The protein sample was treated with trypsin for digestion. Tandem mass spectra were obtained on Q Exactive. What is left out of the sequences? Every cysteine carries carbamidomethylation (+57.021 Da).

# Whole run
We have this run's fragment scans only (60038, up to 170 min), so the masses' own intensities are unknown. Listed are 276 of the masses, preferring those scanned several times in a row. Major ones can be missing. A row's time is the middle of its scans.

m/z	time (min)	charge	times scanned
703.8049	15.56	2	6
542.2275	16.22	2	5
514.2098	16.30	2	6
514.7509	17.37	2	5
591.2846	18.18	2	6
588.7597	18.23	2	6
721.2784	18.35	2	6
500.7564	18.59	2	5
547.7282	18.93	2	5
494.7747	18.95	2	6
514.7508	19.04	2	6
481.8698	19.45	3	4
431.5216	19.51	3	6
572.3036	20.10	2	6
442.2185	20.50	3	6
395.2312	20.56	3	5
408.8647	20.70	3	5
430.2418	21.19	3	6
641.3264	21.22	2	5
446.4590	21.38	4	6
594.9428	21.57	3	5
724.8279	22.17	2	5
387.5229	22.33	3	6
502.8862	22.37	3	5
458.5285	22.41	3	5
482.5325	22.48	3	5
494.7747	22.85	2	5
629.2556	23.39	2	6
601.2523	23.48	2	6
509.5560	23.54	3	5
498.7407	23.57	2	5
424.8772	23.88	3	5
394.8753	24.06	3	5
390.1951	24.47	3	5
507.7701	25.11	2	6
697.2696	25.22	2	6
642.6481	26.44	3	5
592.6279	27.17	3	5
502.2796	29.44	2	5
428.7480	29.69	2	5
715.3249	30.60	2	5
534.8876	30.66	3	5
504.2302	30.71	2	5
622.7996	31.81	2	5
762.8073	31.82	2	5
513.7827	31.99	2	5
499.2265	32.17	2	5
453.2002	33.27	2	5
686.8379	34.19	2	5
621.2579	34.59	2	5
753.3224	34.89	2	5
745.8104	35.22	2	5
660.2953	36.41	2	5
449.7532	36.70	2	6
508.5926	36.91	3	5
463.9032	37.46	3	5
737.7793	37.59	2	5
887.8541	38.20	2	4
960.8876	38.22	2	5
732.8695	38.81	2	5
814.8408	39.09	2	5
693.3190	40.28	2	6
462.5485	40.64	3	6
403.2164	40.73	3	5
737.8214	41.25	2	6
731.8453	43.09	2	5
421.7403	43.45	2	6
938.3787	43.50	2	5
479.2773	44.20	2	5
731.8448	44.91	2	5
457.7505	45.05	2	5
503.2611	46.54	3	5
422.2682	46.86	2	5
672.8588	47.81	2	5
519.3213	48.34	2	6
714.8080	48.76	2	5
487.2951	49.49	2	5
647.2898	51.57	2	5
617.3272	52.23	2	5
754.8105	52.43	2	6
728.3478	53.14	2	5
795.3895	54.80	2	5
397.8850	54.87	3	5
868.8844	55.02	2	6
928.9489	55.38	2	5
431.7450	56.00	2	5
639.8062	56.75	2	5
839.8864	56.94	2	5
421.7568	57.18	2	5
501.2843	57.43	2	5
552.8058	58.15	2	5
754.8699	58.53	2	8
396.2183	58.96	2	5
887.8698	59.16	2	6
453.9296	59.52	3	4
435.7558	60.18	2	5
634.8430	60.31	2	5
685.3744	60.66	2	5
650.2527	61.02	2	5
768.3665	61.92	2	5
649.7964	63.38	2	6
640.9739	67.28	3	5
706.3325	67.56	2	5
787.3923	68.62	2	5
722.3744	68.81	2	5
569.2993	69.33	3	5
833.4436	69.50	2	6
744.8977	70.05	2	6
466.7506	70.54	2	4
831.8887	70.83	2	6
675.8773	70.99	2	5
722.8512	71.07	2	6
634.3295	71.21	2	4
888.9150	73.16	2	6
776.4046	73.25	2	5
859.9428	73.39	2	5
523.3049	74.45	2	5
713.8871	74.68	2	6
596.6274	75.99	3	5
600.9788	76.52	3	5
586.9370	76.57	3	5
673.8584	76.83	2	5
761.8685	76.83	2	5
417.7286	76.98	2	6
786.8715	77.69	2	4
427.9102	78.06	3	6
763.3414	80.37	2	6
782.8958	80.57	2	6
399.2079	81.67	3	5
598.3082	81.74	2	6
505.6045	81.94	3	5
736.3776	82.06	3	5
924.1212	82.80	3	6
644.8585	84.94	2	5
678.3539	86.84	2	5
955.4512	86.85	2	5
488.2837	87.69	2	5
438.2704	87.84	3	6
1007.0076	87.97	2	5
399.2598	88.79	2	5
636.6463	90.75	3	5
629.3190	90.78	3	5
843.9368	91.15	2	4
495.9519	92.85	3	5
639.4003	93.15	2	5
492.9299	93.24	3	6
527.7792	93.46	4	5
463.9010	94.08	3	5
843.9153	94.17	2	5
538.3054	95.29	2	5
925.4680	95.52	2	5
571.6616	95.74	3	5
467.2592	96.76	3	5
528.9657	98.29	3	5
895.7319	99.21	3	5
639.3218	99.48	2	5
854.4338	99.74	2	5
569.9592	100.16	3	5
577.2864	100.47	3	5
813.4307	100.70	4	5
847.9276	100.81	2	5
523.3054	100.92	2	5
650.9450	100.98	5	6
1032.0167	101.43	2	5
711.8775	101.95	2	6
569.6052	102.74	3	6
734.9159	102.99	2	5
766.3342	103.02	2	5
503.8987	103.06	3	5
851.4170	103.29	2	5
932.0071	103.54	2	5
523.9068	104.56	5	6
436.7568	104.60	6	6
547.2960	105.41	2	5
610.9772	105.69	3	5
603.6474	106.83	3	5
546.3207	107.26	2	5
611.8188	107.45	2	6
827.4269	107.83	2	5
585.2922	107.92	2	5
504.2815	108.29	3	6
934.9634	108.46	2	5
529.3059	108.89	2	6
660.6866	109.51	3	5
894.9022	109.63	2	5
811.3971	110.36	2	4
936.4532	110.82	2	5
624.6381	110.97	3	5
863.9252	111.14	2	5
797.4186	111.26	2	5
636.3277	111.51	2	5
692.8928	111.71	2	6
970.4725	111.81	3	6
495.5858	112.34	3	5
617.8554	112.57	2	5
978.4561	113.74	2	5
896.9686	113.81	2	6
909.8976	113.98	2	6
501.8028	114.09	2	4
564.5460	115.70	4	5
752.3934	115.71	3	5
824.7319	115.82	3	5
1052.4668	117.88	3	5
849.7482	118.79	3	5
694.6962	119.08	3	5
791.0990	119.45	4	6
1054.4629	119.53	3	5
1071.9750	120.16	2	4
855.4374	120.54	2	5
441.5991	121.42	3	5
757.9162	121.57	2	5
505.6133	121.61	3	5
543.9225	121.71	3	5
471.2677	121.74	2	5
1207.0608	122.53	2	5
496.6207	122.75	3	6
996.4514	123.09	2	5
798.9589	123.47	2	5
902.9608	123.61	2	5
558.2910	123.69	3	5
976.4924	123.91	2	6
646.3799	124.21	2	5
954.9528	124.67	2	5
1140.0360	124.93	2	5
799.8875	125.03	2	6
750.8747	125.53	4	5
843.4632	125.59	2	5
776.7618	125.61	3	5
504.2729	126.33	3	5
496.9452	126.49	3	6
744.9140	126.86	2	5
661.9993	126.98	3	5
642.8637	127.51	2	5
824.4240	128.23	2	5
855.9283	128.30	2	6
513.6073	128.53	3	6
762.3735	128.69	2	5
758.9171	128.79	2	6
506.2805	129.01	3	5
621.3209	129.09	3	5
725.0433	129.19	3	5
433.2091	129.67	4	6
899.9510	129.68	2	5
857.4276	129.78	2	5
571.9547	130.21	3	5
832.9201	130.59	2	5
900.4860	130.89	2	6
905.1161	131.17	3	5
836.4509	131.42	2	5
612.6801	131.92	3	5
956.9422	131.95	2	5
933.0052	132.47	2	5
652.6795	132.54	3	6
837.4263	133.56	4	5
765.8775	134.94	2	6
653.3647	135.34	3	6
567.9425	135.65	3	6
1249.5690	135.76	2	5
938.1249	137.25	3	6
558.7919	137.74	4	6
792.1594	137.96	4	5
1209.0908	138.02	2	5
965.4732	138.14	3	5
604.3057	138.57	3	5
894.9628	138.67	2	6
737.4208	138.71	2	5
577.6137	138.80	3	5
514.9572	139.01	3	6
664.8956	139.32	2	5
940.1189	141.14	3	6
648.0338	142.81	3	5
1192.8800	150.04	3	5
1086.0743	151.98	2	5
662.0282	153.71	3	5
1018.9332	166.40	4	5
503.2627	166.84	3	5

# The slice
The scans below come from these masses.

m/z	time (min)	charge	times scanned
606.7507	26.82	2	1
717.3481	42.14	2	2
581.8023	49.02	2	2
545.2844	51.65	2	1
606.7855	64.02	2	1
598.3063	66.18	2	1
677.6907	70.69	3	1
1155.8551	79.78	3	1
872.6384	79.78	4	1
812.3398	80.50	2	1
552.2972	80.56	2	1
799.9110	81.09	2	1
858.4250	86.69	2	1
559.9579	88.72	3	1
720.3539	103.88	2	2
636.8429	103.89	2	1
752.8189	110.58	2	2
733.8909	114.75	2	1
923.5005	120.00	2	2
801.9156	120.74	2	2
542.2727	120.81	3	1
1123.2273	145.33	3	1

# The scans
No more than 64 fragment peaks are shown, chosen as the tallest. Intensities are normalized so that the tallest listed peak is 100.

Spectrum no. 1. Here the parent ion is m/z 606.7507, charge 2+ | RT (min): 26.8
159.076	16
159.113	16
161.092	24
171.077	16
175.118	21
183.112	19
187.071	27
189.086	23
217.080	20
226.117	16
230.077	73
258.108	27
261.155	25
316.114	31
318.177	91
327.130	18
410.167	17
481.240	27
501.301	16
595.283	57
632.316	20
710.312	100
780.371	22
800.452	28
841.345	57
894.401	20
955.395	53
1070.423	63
Peak labels:
261.155 y2 +NK
318.177 y3 +G
481.240 y4 +Y
595.283 y5 +N
710.312 y6 +D
841.345 y7 +M
955.395 y8 +N
1070.423 y9 +D
258.108 b3 +AAD
159.076 internal-AD-CO
187.071 internal-AD
230.077 internal-DN
Best candidate: AADNMDNYGNK 0.99

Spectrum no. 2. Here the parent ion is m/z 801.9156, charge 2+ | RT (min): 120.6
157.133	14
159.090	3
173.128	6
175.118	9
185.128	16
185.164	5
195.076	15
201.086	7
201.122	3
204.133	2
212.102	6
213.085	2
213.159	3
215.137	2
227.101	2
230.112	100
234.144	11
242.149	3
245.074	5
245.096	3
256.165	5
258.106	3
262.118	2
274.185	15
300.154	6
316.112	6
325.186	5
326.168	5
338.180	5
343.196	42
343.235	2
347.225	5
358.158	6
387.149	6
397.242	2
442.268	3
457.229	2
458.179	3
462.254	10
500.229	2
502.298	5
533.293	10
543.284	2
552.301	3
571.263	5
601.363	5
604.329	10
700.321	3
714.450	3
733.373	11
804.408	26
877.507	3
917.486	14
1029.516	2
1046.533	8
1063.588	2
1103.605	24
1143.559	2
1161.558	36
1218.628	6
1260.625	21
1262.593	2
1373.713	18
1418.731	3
Peak labels:
234.144 y2 +SK
347.225 y3 +I
462.254 y4 +D
533.293 y5 +A
604.329 y6 +A
733.373 y7 +E
804.408 y8 +A
917.486 y9 +I
1046.533 y10 +E
1161.558 y11 +D
1260.625 y12 +V
1373.713 y13 +L
230.112 b2 +TQ
343.196 b3 +L
442.268 b4 +V
1029.516 y10-NH3
1143.559 y11-H2O
212.102 b2-H2O
213.085 b2-NH3
325.186 b3-H2O
326.168 b3-NH3
157.133 internal-IA-CO
173.128 internal-IS-CO
185.128 internal-IA
185.164 internal-LV-CO
201.086 internal-AE
201.122 internal-IS
213.159 internal-LV
242.149 internal-QL
245.074 internal-DE
258.106 internal-AAD
300.154 internal-ADI
358.158 internal-DEI
387.149 internal-EAAD
457.229 internal-LVDE
Best candidate: TQLVDEIAEAADISK 0.99

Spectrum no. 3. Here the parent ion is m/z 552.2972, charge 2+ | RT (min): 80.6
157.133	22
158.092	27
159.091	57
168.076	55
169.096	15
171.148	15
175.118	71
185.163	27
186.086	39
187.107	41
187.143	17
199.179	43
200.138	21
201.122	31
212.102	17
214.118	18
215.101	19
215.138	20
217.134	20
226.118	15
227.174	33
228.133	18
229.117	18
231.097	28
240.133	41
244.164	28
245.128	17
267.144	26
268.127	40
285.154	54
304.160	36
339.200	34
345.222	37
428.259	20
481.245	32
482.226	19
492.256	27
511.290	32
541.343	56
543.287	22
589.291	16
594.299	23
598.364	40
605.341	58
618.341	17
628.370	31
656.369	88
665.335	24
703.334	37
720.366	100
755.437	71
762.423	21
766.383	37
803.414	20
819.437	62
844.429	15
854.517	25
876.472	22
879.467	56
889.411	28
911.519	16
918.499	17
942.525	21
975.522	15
Peak labels:
175.118 y1 +R
345.222 y3 +GL
492.256 y4 +M(+15.99)
605.341 y5 +L
720.366 y6 +D
819.437 y7 +V
918.499 y8 +V
975.522 y9 +G
186.086 b2 +QG
285.154 b3 +V
428.259 y4-CH4SO
541.343 y5-CH4SO
656.369 y6-CH4SO
703.334 y6-NH3
755.437 y7-CH4SO
168.076 b2-H2O
267.144 b3-H2O
268.127 b3-NH3
482.226 b5-NH3
158.092 a2
543.287 prec-H2O 2+
Best candidate: QGVVDLM(+15.99)GLR 0.99

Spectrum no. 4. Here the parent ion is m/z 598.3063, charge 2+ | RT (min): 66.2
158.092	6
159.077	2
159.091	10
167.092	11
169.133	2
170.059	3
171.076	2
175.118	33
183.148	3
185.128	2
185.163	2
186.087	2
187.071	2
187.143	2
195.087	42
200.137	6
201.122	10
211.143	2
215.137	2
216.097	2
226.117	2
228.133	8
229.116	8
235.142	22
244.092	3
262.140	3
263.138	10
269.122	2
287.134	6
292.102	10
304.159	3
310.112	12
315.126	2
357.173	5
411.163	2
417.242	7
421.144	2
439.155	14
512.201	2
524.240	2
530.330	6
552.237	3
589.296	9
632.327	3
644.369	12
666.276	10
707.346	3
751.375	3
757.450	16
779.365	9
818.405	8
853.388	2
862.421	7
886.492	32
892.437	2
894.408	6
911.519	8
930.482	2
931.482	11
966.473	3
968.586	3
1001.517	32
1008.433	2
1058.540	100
Peak labels:
175.118 y1 +R
304.159 y2 +E
417.242 y3 +I
530.330 y4 +L
644.369 y5 +N
757.450 y6 +L
886.492 y7 +E
1001.517 y8 +D
1058.540 y9 +G
195.087 b2 +HG
310.112 b3 +D
439.155 b4 +E
552.237 b5 +L
666.276 b6 +N
779.365 b7 +L
892.437 b8 +I
158.092 y1-NH3
287.134 y2-NH3
292.102 b3-H2O
421.144 b4-H2O
167.092 a2
524.240 a5
589.296 prec-H2O 2+
200.137 internal-LN-CO
228.133 internal-LN
357.173 internal-ELN
Best candidate: HGDELNLIER 0.99

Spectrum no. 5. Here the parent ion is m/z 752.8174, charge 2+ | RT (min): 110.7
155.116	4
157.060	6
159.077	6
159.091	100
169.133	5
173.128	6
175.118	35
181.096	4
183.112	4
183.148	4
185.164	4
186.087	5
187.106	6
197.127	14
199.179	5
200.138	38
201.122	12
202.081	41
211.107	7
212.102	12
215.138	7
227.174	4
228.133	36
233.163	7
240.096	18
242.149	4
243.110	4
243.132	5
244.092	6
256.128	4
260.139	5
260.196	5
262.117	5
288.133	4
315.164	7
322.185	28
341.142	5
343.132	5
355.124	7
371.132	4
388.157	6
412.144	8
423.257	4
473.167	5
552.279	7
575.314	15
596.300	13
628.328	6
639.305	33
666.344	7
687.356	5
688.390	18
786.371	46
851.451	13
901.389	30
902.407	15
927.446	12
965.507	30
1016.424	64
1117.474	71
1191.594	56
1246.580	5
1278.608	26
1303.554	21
Peak labels:
175.118 y1 +R
322.185 y2 +F
552.279 y4 +TE
639.305 y5 +S
786.371 y6 +F
901.389 y7 +D
1016.424 y8 +D
1117.474 y9 +T
1303.554 y10 +W
202.081 b2 +SN
388.157 b3 +W
371.132 b3-NH3
260.139 internal-WT-CO
288.133 internal-WT
159.091 imm W
Best candidate: SNWTDDFSTEFR 0.99

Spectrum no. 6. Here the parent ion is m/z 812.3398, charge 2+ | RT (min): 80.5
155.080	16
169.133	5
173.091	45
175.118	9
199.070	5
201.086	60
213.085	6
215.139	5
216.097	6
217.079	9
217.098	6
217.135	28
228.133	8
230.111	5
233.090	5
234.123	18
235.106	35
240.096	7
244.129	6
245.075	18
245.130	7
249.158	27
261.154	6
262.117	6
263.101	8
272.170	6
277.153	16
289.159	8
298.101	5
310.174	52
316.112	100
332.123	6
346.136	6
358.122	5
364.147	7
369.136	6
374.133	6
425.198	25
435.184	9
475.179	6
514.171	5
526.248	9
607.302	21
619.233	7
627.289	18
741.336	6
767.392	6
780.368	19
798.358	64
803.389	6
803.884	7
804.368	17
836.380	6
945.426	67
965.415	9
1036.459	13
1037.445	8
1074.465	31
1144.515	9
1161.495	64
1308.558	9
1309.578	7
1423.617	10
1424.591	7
Peak labels:
310.174 y2 +YK
425.198 y3 +D
526.248 y4 +T
627.289 y5 +T
741.336 y6 +N
798.358 y7 +G
945.426 y8 +F
1074.465 y9 +E
1161.495 y10 +S
1308.558 y11 +F
201.086 b2 +AE
316.112 b3 +D
298.101 b3-H2O
173.091 a2
199.070 internal-SE-H2O
216.097 internal-NT
217.079 internal-SE
235.106 internal-FS
245.075 internal-ED
263.101 internal-DF
346.136 internal-FSE-H2O
364.147 internal-FSE
Best candidate: AEDFSEFGNTTDYK 0.90

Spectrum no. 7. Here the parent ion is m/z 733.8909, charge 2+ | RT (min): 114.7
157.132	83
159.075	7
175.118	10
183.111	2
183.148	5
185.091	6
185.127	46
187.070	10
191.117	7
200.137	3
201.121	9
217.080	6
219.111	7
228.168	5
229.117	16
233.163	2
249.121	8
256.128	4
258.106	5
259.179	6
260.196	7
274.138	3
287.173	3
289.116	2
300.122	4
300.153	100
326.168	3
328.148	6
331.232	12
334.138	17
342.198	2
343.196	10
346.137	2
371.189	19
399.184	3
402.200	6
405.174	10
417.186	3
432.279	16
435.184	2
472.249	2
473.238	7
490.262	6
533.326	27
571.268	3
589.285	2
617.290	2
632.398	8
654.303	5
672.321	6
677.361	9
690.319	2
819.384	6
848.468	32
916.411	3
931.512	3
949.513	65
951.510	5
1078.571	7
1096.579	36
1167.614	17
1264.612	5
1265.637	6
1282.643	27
Peak labels:
260.196 y2 +LK
331.232 y3 +A
432.279 y4 +T
533.326 y5 +T
632.398 y6 +V
848.468 y8 +DT
949.513 y9 +T
1096.579 y10 +F
1167.614 y11 +A
1282.643 y12 +D
185.127 b2 +AL
300.153 b3 +D
371.189 b4 +A
931.512 y9-H2O
1078.571 y10-H2O
157.132 a2
343.196 a4
159.075 internal-DA-CO
183.111 internal-TV-H2O
187.070 internal-DA
191.117 internal-AF-CO
201.121 internal-TV
217.080 internal-TD
219.111 internal-AF
229.117 internal-LD
249.121 internal-FT
256.128 internal-TTA-H2O
274.138 internal-TTA
334.138 internal-DAF
435.184 internal-DAFT
Best candidate: ALDAFTDTVTTALK 0.99

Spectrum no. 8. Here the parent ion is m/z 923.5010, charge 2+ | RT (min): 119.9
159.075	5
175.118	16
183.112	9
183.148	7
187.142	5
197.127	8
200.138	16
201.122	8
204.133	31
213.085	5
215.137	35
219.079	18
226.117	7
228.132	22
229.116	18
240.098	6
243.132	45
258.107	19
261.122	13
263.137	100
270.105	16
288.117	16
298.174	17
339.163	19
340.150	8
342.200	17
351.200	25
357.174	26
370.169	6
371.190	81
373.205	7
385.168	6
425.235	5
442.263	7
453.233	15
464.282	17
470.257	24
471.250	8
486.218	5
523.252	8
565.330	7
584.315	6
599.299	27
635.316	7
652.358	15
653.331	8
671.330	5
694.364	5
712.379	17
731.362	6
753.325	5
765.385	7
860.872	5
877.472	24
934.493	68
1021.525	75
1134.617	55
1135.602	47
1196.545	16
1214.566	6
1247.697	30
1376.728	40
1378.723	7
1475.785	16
Peak labels:
204.133 y2 +GK
351.200 y3 +F
464.282 y4 +L
565.330 y5 +T
652.358 y6 +S
877.472 y8 +PQ
934.493 y9 +G
1021.525 y10 +S
1134.617 y11 +L
1247.697 y12 +I
1376.728 y13 +E
1475.785 y14 +V
243.132 b2 +LE
371.190 b3 +Q
470.257 b4 +V
599.299 b5 +E
712.379 b6 +I
453.233 b4-NH3
694.364 b6-H2O
215.137 a2
442.263 a4
183.112 internal-LS-H2O
200.138 internal-QV-CO
201.122 internal-LS
226.117 internal-PQ
228.132 internal-QV
229.116 internal-VE
240.098 internal-EQ-H2O
258.107 internal-EQ
339.163 internal-EQV-H2O
342.200 internal-VEI
357.174 internal-EQV
370.169 internal-SGPQ
486.218 internal-EQVE
Best candidate: LEQVEILSGPQSTLFGK 0.99

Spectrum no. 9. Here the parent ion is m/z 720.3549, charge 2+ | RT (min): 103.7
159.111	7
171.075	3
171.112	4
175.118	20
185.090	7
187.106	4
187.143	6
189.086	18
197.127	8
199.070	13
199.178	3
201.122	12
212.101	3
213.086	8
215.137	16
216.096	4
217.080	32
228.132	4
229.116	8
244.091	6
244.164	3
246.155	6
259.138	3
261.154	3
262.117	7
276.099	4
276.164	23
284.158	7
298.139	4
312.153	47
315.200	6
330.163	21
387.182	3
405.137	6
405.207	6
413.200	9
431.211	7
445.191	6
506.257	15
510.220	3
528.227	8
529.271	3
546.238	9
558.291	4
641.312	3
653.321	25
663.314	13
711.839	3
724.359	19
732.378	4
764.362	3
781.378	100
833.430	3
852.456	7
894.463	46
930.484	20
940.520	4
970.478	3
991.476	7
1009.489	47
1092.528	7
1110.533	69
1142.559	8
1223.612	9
Peak labels:
175.118 y1 +R
276.164 y2 +T
405.207 y3 +E
506.257 y4 +T
653.321 y5 +F
724.359 y6 +A
781.378 y7 +G
894.463 y8 +L
1009.489 y9 +N(+0.98)
1110.533 y10 +T
1223.612 y11 +I
217.080 b2 +DT
330.163 b3 +I
431.211 b4 +T
546.238 b5 +N(+0.98)
259.138 y2-NH3
991.476 y9-H2O
1092.528 y10-H2O
199.070 b2-H2O
312.153 b3-H2O
413.200 b4-H2O
528.227 b5-H2O
641.312 b6-H2O
189.086 a2
711.839 prec-NH3 2+
171.112 internal-LG
187.143 internal-TI-CO
197.127 internal-TI-H2O
201.122 internal-N(+0.98)L-CO
215.137 internal-TI
229.116 internal-N(+0.98)L
387.182 internal-TN(+0.98)LG
Best candidate: DTITN(+0.98)LGAFTETR 0.99

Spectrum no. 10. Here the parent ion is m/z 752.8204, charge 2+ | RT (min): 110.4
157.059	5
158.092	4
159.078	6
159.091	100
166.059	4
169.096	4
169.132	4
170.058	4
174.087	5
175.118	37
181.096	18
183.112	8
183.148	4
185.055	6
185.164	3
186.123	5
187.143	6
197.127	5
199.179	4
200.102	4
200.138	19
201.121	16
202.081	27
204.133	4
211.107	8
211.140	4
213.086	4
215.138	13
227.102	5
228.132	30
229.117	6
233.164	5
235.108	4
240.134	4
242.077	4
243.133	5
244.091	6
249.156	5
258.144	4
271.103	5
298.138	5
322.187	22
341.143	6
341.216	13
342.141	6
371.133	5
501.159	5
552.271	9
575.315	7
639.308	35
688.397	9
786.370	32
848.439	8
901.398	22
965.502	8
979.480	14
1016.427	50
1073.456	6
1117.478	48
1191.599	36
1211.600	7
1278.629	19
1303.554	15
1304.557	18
Same precursor as scan 5 and at about the same time. Shared peaks include that scan's y2, y4, y5, y6, y7, y8, y9 and y10.
Peak labels:
175.118 y1 +R
322.187 y2 +F
552.271 y4 +TE
639.308 y5 +S
786.370 y6 +F
901.398 y7 +D
1016.427 y8 +D
1117.478 y9 +T
1303.554 y10 +W
202.081 b2 +SN
158.092 y1-NH3
185.055 b2-NH3
371.133 b3-NH3
174.087 a2
235.108 internal-FS
159.091 imm W
1304.557 y10 isotope
Best candidate: SNWTDDFSTEFR 0.99

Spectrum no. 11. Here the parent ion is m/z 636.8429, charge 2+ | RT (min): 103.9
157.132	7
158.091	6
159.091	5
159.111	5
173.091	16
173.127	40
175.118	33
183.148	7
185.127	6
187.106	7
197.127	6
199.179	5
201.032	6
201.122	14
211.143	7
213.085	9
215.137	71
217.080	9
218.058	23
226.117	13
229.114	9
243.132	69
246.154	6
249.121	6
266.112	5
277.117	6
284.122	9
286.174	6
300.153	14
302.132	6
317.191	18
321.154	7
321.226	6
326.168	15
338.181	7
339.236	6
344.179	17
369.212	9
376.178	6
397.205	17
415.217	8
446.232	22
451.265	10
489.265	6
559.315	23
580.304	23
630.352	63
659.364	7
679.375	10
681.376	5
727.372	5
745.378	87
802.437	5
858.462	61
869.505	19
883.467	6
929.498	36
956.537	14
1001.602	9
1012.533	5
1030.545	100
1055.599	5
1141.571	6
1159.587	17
Peak labels:
175.118 y1 +R
246.154 y2 +A
317.191 y3 +A
446.232 y4 +E
559.315 y5 +L
630.352 y6 +A
745.378 y7 +D
858.462 y8 +L
929.498 y9 +A
1030.545 y10 +T
1159.587 y11 +E
243.132 b2 +IE
344.179 b3 +T
415.217 b4 +A
158.091 y1-NH3
727.372 y7-H2O
1012.533 y10-H2O
1141.571 y11-H2O
326.168 b3-H2O
397.205 b4-H2O
215.137 a2
157.132 internal-AL-CO
173.091 internal-TA
185.127 internal-AL
284.122 internal-ETA-H2O
286.174 internal-TAL
300.153 internal-ALD
302.132 internal-ETA
Best candidate: IETALDALEAAR 0.99

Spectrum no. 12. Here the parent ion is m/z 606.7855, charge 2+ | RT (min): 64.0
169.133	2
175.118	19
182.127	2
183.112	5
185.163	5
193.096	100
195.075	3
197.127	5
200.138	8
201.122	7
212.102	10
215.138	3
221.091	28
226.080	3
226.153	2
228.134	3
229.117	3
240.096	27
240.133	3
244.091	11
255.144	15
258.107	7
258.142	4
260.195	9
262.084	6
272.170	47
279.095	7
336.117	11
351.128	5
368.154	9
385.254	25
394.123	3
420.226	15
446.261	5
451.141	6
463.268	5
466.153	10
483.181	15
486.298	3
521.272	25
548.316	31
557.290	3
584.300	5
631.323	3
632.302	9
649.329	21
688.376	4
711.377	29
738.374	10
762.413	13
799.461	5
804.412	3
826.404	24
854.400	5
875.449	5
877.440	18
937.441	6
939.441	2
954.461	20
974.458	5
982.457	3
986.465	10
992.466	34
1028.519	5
Peak labels:
175.118 y1 +R
272.170 y2 +P
385.254 y3 +L
548.316 y4 +Y
711.377 y5 +Y
826.404 y6 +D
954.461 y7 +Q
258.107 b2 +EQ
255.144 y2-NH3
937.441 y7-NH3
240.096 b2-H2O
368.154 b3-H2O
483.181 b4-H2O
Best candidate: EQQDYYLPR with an M+1 precursor 0.90

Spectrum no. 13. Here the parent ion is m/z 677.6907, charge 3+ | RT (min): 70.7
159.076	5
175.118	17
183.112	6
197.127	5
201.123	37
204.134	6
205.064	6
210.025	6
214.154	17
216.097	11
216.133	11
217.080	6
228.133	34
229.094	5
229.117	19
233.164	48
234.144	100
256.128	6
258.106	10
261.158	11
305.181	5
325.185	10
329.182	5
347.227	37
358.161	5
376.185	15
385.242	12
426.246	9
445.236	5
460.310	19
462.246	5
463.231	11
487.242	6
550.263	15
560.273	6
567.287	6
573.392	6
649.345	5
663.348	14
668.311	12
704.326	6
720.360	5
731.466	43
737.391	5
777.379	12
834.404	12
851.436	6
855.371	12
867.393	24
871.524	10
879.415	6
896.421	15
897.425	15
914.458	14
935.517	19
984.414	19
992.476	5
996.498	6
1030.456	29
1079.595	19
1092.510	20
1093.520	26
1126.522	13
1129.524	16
Peak labels:
234.144 y2 +SK
347.227 y3 +I
460.310 y4 +L
573.392 y5 +L
731.466 y7 +GT
935.517 y9 +GM(+15.99)
567.287 b5
737.391 b7 +LG
851.436 b9 +GG
216.133 y2-H2O
871.524 y9-CH4SO
325.185 b3-H2O
462.246 b4-H2O
463.231 b4-NH3
550.263 b5-NH3
663.348 b6-NH3
720.360 b7-NH3
777.379 b8-NH3
834.404 b9-NH3
992.476 b11-NH3
214.154 a2
159.076 internal-GT
183.112 internal-SL-H2O
201.123 internal-SL
205.064 internal-GM(+15.99)
216.097 internal-GGT
228.133 internal-LGG
385.242 internal-GTLL
Best candidate: QITHSLGGGTGSGM(+15.99)GTLLISK 0.85; else QLTHSLGGGTGSGM(+15.99)GTLLISK 0.10

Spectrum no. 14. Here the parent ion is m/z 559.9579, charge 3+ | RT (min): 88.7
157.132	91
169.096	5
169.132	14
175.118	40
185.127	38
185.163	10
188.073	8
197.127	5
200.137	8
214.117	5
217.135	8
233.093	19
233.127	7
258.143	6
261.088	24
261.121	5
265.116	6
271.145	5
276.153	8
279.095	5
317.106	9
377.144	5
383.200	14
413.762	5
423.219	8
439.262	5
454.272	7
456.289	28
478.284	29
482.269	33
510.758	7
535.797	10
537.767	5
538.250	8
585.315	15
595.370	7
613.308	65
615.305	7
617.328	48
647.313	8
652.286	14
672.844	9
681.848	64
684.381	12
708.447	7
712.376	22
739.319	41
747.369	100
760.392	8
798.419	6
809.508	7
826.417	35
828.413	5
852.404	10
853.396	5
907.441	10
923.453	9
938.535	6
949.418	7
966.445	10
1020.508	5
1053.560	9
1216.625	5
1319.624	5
Peak labels:
175.118 y1 +R
456.289 y4 +PAL
413.762 y7 2+ +TLR
478.284 y8 2+ +E
535.797 y9 2+ +D
617.328 y10 2+ +Y
681.848 y11 2+ +E
747.369 y12 2+ +M
185.127 b2 +AL
1319.624 b11
439.262 y4-NH3
708.447 y6-NH3
938.535 y8-NH3
1053.560 y9-NH3
1216.625 y10-NH3
672.844 y11-H2O 2+
157.132 a2
169.096 internal-PA
233.093 internal-ME-CO
261.088 internal-ME
279.095 internal-YD
Best candidate: ALMEYDETLRPALR 0.99

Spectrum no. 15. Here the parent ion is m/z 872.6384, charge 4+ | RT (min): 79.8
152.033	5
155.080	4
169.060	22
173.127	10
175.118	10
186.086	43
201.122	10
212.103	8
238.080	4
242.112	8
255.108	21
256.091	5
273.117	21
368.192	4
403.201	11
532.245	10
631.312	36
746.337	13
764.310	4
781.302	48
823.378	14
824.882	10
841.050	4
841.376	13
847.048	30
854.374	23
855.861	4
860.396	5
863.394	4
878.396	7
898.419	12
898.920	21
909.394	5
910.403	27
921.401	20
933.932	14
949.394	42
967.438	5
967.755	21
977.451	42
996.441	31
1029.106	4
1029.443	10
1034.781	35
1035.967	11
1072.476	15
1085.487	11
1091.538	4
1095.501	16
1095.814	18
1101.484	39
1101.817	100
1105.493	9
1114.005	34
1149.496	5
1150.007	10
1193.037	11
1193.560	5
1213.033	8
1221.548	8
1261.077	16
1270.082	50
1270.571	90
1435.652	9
Peak labels:
175.118 y1 +R
403.201 y3 +NN
532.245 y4 +E
631.312 y5 +V
746.337 y6 +D
909.394 y7 +Y
996.441 y8 +S
1095.501 y9 +V
1435.652 y12 +PNE
824.882 y14 2+ +GR
898.419 y15 2+ +F
933.932 y16 2+ +A
977.451 y17 2+ +S
1085.487 y19 2+ +TD
1114.005 y20 2+ +G
1193.037 y22 2+ +SA
1221.548 y23 2+ +G
1270.082 y24 2+ +P
847.048 y24 3+
1034.781 y30 3+
1072.476 y31 3+ +L
1101.484 y32 3+ +S
186.086 b2 +GQ
273.117 b3 +S
781.302 b8
949.394 b10 +PA
1105.493 y20-NH3 2+
1213.033 y23-NH3 2+
1261.077 y24-H2O 2+
169.060 b2-NH3
255.108 b3-H2O
256.091 b3-NH3
368.192 b4-H2O
921.401 a10
155.080 internal-PG
173.127 internal-SL-CO
201.122 internal-SL
212.103 internal-NP
242.112 internal-PGS
898.920 y15 2+ isotope
1101.817 y32 3+ isotope
Best candidate: GQSLDSGNPAPGSAGTDSAFGRPNEVSYDVENNR with a sodium ion in place of a proton (+21.982 Da) (unlocalised) 0.90

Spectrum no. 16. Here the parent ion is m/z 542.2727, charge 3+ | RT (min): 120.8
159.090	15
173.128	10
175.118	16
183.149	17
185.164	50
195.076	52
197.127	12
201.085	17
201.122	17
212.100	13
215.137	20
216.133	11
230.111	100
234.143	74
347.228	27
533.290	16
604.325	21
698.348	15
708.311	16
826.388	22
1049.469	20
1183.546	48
Against scan 2, the neutral mass is about 21.98 Da heavier. The peaks in common include that scan's b2, y2, y3, y5 and y6. Shifted by that mass: scan 2's y8 to 826.388, y11 to 1183.546.
Peak labels:
234.143 y2 +SK
347.228 y3 +I
533.290 y5 +AD
604.325 y6 +A
826.388 y8 +AE(+21.98)
1183.546 y11 +DEI
698.348 y13 2+ +LV
230.111 b2 +TQ
216.133 y2-H2O
212.100 b2-H2O
173.128 internal-IS-CO
201.122 internal-IS
Best candidate: TQLVDEIAEAADISK, carrying a sodium ion in place of a proton (+21.982 Da) at an undetermined site 0.90

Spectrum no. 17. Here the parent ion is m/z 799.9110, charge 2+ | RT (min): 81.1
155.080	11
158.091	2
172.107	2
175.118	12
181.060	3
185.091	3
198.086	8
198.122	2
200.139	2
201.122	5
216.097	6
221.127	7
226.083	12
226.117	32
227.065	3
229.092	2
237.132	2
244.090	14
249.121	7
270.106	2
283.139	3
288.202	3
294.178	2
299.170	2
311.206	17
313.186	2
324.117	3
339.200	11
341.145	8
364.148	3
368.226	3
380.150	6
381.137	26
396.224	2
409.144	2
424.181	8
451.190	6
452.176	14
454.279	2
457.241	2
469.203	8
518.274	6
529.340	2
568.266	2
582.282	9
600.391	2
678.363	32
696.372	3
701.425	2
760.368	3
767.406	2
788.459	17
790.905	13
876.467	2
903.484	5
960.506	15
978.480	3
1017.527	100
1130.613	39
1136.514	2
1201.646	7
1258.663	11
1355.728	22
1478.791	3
Peak labels:
175.118 y1 +R
288.202 y2 +L
529.340 y4 +QL
701.425 y6 +TA
788.459 y7 +S
903.484 y8 +D
960.506 y9 +G
1017.527 y10 +G
1130.613 y11 +I
1201.646 y12 +A
1258.663 y13 +G
1355.728 y14 +P
678.363 y14 2+
244.090 b2 +QD
341.145 b3 +P
469.203 b5 +GA
582.282 b6 +I
158.091 y1-NH3
226.083 b2-H2O
227.065 b2-NH3
324.117 b3-NH3
380.150 b4-H2O
381.137 b4-NH3
451.190 b5-H2O
452.176 b5-NH3
216.097 a2
790.905 prec-H2O 2+
155.080 internal-PG
226.117 internal-PGA
270.106 internal-DPG
299.170 internal-GAIG
313.186 internal-AQL
339.200 internal-PGAI
396.224 internal-PGAIG
Best candidate: QDPGAIGGDSTAQLLR 0.99

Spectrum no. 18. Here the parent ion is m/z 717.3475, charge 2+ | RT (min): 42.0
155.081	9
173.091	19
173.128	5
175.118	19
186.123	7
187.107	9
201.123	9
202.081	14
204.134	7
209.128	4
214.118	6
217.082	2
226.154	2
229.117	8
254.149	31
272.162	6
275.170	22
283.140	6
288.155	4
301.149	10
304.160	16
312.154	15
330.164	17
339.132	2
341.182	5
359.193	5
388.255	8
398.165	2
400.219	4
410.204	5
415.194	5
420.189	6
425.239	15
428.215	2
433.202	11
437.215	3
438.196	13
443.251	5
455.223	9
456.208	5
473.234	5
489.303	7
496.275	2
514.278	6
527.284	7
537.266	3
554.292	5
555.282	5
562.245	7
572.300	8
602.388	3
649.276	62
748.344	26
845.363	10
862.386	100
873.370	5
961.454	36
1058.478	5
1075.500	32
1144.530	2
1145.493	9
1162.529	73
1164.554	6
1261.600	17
Peak labels:
175.118 y1 +R
304.160 y2 +E
433.202 y3 +E
562.245 y4 +E
649.276 y5 +S
748.344 y6 +V
862.386 y7 +N
961.454 y8 +V
1075.500 y9 +N
1162.529 y10 +S
1261.600 y11 +V
173.091 b2 +AT
272.162 b3 +V
359.193 b4 +S
473.234 b5 +N
572.300 b6 +V
415.194 y3-H2O
845.363 y7-NH3
1058.478 y9-NH3
1145.493 y10-NH3
155.081 b2-H2O
254.149 b3-H2O
341.182 b4-H2O
455.223 b5-H2O
456.208 b5-NH3
554.292 b6-H2O
173.128 internal-TV-CO
186.123 internal-NV-CO
187.107 internal-VS
201.123 internal-TV
202.081 internal-SN
214.118 internal-NV
217.082 internal-SE
283.140 internal-VSN-H2O
288.155 internal-TVS
301.149 internal-VSN
400.219 internal-VSNV
Best candidate: ATVSNVNVSEEER 0.99

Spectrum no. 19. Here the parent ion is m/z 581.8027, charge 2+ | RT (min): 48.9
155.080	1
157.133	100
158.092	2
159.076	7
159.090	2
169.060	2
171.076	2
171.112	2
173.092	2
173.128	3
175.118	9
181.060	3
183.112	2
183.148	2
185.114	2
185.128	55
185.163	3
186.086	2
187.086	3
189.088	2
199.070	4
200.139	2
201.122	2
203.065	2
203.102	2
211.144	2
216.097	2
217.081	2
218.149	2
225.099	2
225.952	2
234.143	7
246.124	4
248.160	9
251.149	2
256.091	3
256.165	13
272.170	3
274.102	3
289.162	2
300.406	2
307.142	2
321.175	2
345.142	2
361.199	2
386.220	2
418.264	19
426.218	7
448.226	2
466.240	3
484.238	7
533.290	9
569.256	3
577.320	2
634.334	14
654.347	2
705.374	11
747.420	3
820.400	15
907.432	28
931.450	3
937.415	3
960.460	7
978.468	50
Peak labels:
248.160 y2 +TK
418.264 y4 +GL
533.290 y5 +D
634.334 y6 +T
705.374 y7 +A
820.400 y8 +D
907.432 y9 +S
978.468 y10 +A
185.128 b2 +AI
256.165 b3 +A
960.460 y10-H2O
157.133 a2
155.080 internal-AT-H2O
159.076 internal-AS
171.112 internal-GL
173.092 internal-AT
189.088 internal-TD-CO
199.070 internal-TD-H2O
203.065 internal-SD
217.081 internal-TD
256.091 internal-ASD-H2O
274.102 internal-ASD
Best candidate: AIASDATDGLTK 0.99

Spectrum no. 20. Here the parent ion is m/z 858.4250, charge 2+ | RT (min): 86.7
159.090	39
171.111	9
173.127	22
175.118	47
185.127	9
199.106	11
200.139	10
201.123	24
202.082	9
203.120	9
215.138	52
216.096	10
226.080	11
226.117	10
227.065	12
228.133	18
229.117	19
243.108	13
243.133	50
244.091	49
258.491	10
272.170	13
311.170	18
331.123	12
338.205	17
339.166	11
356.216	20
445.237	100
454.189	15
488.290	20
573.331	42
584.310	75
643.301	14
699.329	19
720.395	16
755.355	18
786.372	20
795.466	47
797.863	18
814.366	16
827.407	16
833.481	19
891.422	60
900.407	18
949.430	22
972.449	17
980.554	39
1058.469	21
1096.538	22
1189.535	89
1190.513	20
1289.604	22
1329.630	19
Peak labels:
175.118 y1 +R
272.170 y2 +P
584.310 y5 +PNT
699.329 y6 +D
900.407 y8 +SN
1058.469 y10 +SA
1189.535 y11 +M
243.133 b2 +EL
356.216 b3 +L
338.205 b3-H2O
215.138 a2
Best candidate: ELLAVMSASNDPNTPR with an M+1 precursor 0.98

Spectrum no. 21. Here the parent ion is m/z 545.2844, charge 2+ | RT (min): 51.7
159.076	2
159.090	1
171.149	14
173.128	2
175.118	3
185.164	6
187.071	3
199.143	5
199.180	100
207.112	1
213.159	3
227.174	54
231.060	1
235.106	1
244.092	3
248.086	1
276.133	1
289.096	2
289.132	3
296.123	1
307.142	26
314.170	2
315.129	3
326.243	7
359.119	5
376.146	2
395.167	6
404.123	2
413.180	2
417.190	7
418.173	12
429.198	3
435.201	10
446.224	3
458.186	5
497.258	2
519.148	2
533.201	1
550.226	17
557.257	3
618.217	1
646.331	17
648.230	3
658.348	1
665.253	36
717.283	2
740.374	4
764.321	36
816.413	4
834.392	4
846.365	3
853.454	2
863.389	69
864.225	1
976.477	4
Peak labels: no assignments
Best candidate: not identified

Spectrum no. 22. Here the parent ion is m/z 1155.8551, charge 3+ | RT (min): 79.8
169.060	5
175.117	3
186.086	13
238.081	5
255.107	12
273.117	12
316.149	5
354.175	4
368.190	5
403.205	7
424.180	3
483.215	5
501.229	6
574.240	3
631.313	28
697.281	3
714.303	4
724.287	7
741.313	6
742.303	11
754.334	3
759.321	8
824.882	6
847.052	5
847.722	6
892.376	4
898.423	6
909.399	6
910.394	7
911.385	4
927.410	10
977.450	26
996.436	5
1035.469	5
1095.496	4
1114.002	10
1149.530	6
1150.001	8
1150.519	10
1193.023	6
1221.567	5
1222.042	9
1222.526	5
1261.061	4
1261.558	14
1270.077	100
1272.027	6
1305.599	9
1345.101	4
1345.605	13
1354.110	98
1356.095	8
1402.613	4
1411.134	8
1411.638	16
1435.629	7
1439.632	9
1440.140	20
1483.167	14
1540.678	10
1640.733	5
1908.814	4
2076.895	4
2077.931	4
Compared with scan 15, this peptide measures about 21.98 Da lighter. The peaks in common include that scan's y12, y14 2+, y15 2+, y17 2+, y20 2+, y22 2+, y23 2+ and y24 2+. Moved by the same mass: scan 15's b8 to 759.321, b10 to 927.410.
Peak labels:
175.117 y1 +R
403.205 y3 +NN
631.313 y5 +VE
909.399 y7 +YD
996.436 y8 +S
1095.496 y9 +V
1435.629 y12 +PNE
824.882 y14 2+ +GR
898.423 y15 2+ +F
977.450 y17 2+ +SA
1114.002 y20 2+ +GTD
1149.530 y21 2+ +A
1193.023 y22 2+ +S
1221.567 y23 2+ +G
1270.077 y24 2+ +P
1305.599 y25 2+ +A
1354.110 y26 2+ +P
1411.134 y27 2+ +N
1439.632 y28 2+ +G
1483.167 y29 2+ +S
1540.678 y30 2+ +D
1640.733 y32 2+ +SL
186.086 b2 +GQ
273.117 b3 +S
501.229 b5 +LD
759.321 b8 +SGN
927.410 b10 +PA
892.376 y7-NH3
1261.061 y24-H2O 2+
1261.558 y24-NH3 2+
1345.101 y26-H2O 2+
1345.605 y26-NH3 2+
1402.613 y27-NH3 2+
169.060 b2-NH3
255.107 b3-H2O
368.190 b4-H2O
483.215 b5-H2O
741.313 b8-H2O
742.303 b8-NH3
910.394 b10-NH3
1150.519 b13-H2O
1222.526 b14-NH3
316.149 internal-SLD
1411.638 y27 2+ isotope
1440.140 y28 2+ isotope
Best candidate: GQSLDSGNPAPGSAGTDSAFGRPNEVSYDVENNR 0.99

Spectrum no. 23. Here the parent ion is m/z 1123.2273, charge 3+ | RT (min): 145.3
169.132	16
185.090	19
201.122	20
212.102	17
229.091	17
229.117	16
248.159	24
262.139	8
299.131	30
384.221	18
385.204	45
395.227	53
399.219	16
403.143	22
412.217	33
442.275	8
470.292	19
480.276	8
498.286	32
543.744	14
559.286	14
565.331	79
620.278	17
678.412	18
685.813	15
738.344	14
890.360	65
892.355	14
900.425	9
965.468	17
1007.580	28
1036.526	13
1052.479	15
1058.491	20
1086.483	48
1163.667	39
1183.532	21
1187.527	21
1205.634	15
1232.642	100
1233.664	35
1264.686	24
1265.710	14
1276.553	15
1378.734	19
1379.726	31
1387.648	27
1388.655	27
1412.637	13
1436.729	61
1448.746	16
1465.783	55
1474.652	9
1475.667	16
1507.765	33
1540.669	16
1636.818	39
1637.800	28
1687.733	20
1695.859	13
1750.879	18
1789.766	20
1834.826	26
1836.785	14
Peak labels:
248.159 y2 +TK
395.227 y3 +F
565.331 y5 +GL
678.412 y6 +I
1007.580 y9 +TDL
1163.667 y11 +GV
1378.734 y13 +NT
1465.783 y14 +S
890.360 b8
1086.483 b10 +PV
543.744 b10 2+
1187.527 b11 +T
1387.648 b13 +SL
1789.766 b17
1052.479 b20 2+ +ISN
1448.746 y14-NH3
685.813 b13-NH3 2+
1058.491 a10
385.204 internal-SPVT
399.219 internal-DLIG
403.143 internal-SAED
498.286 internal-PVTSL
1379.726 y13 isotope
1388.655 b13 isotope
Best candidate: RTDM(+15.99)EGPSPVTSLSAEDISNTGVTDLIGLFTK 0.90

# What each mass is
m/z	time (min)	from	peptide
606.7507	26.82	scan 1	AADNMDNYGNK
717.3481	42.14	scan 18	ATVSNVNVSEEER
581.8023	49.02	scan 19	AIASDATDGLTK
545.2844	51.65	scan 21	unlabelled
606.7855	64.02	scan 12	EQQDYYLPR with an M+1 precursor
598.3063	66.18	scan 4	HGDELNLIER
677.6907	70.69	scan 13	QITHSLGGGTGSGM(+15.99)GTLLISK
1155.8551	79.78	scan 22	GQSLDSGNPAPGSAGTDSAFGRPNEVSYDVENNR
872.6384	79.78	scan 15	GQSLDSGNPAPGSAGTDSAFGRPNEVSYDVENNR plus a sodium ion in place of a proton (+21.982 Da), site not determined
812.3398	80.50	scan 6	AEDFSEFGNTTDYK
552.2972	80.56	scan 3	QGVVDLM(+15.99)GLR
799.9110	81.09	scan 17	QDPGAIGGDSTAQLLR
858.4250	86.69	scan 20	ELLAVMSASNDPNTPR with an M+1 precursor
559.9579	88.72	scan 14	ALMEYDETLRPALR
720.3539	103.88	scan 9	DTITN(+0.98)LGAFTETR
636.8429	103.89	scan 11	IETALDALEAAR
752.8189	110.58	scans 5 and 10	SNWTDDFSTEFR
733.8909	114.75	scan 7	ALDAFTDTVTTALK
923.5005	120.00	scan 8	LEQVEILSGPQSTLFGK
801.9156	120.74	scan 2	TQLVDEIAEAADISK
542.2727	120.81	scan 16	TQLVDEIAEAADISK plus a sodium ion in place of a proton (+21.982 Da), site not determined
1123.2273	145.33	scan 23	RTDM(+15.99)EGPSPVTSLSAEDISNTGVTDLIGLFTK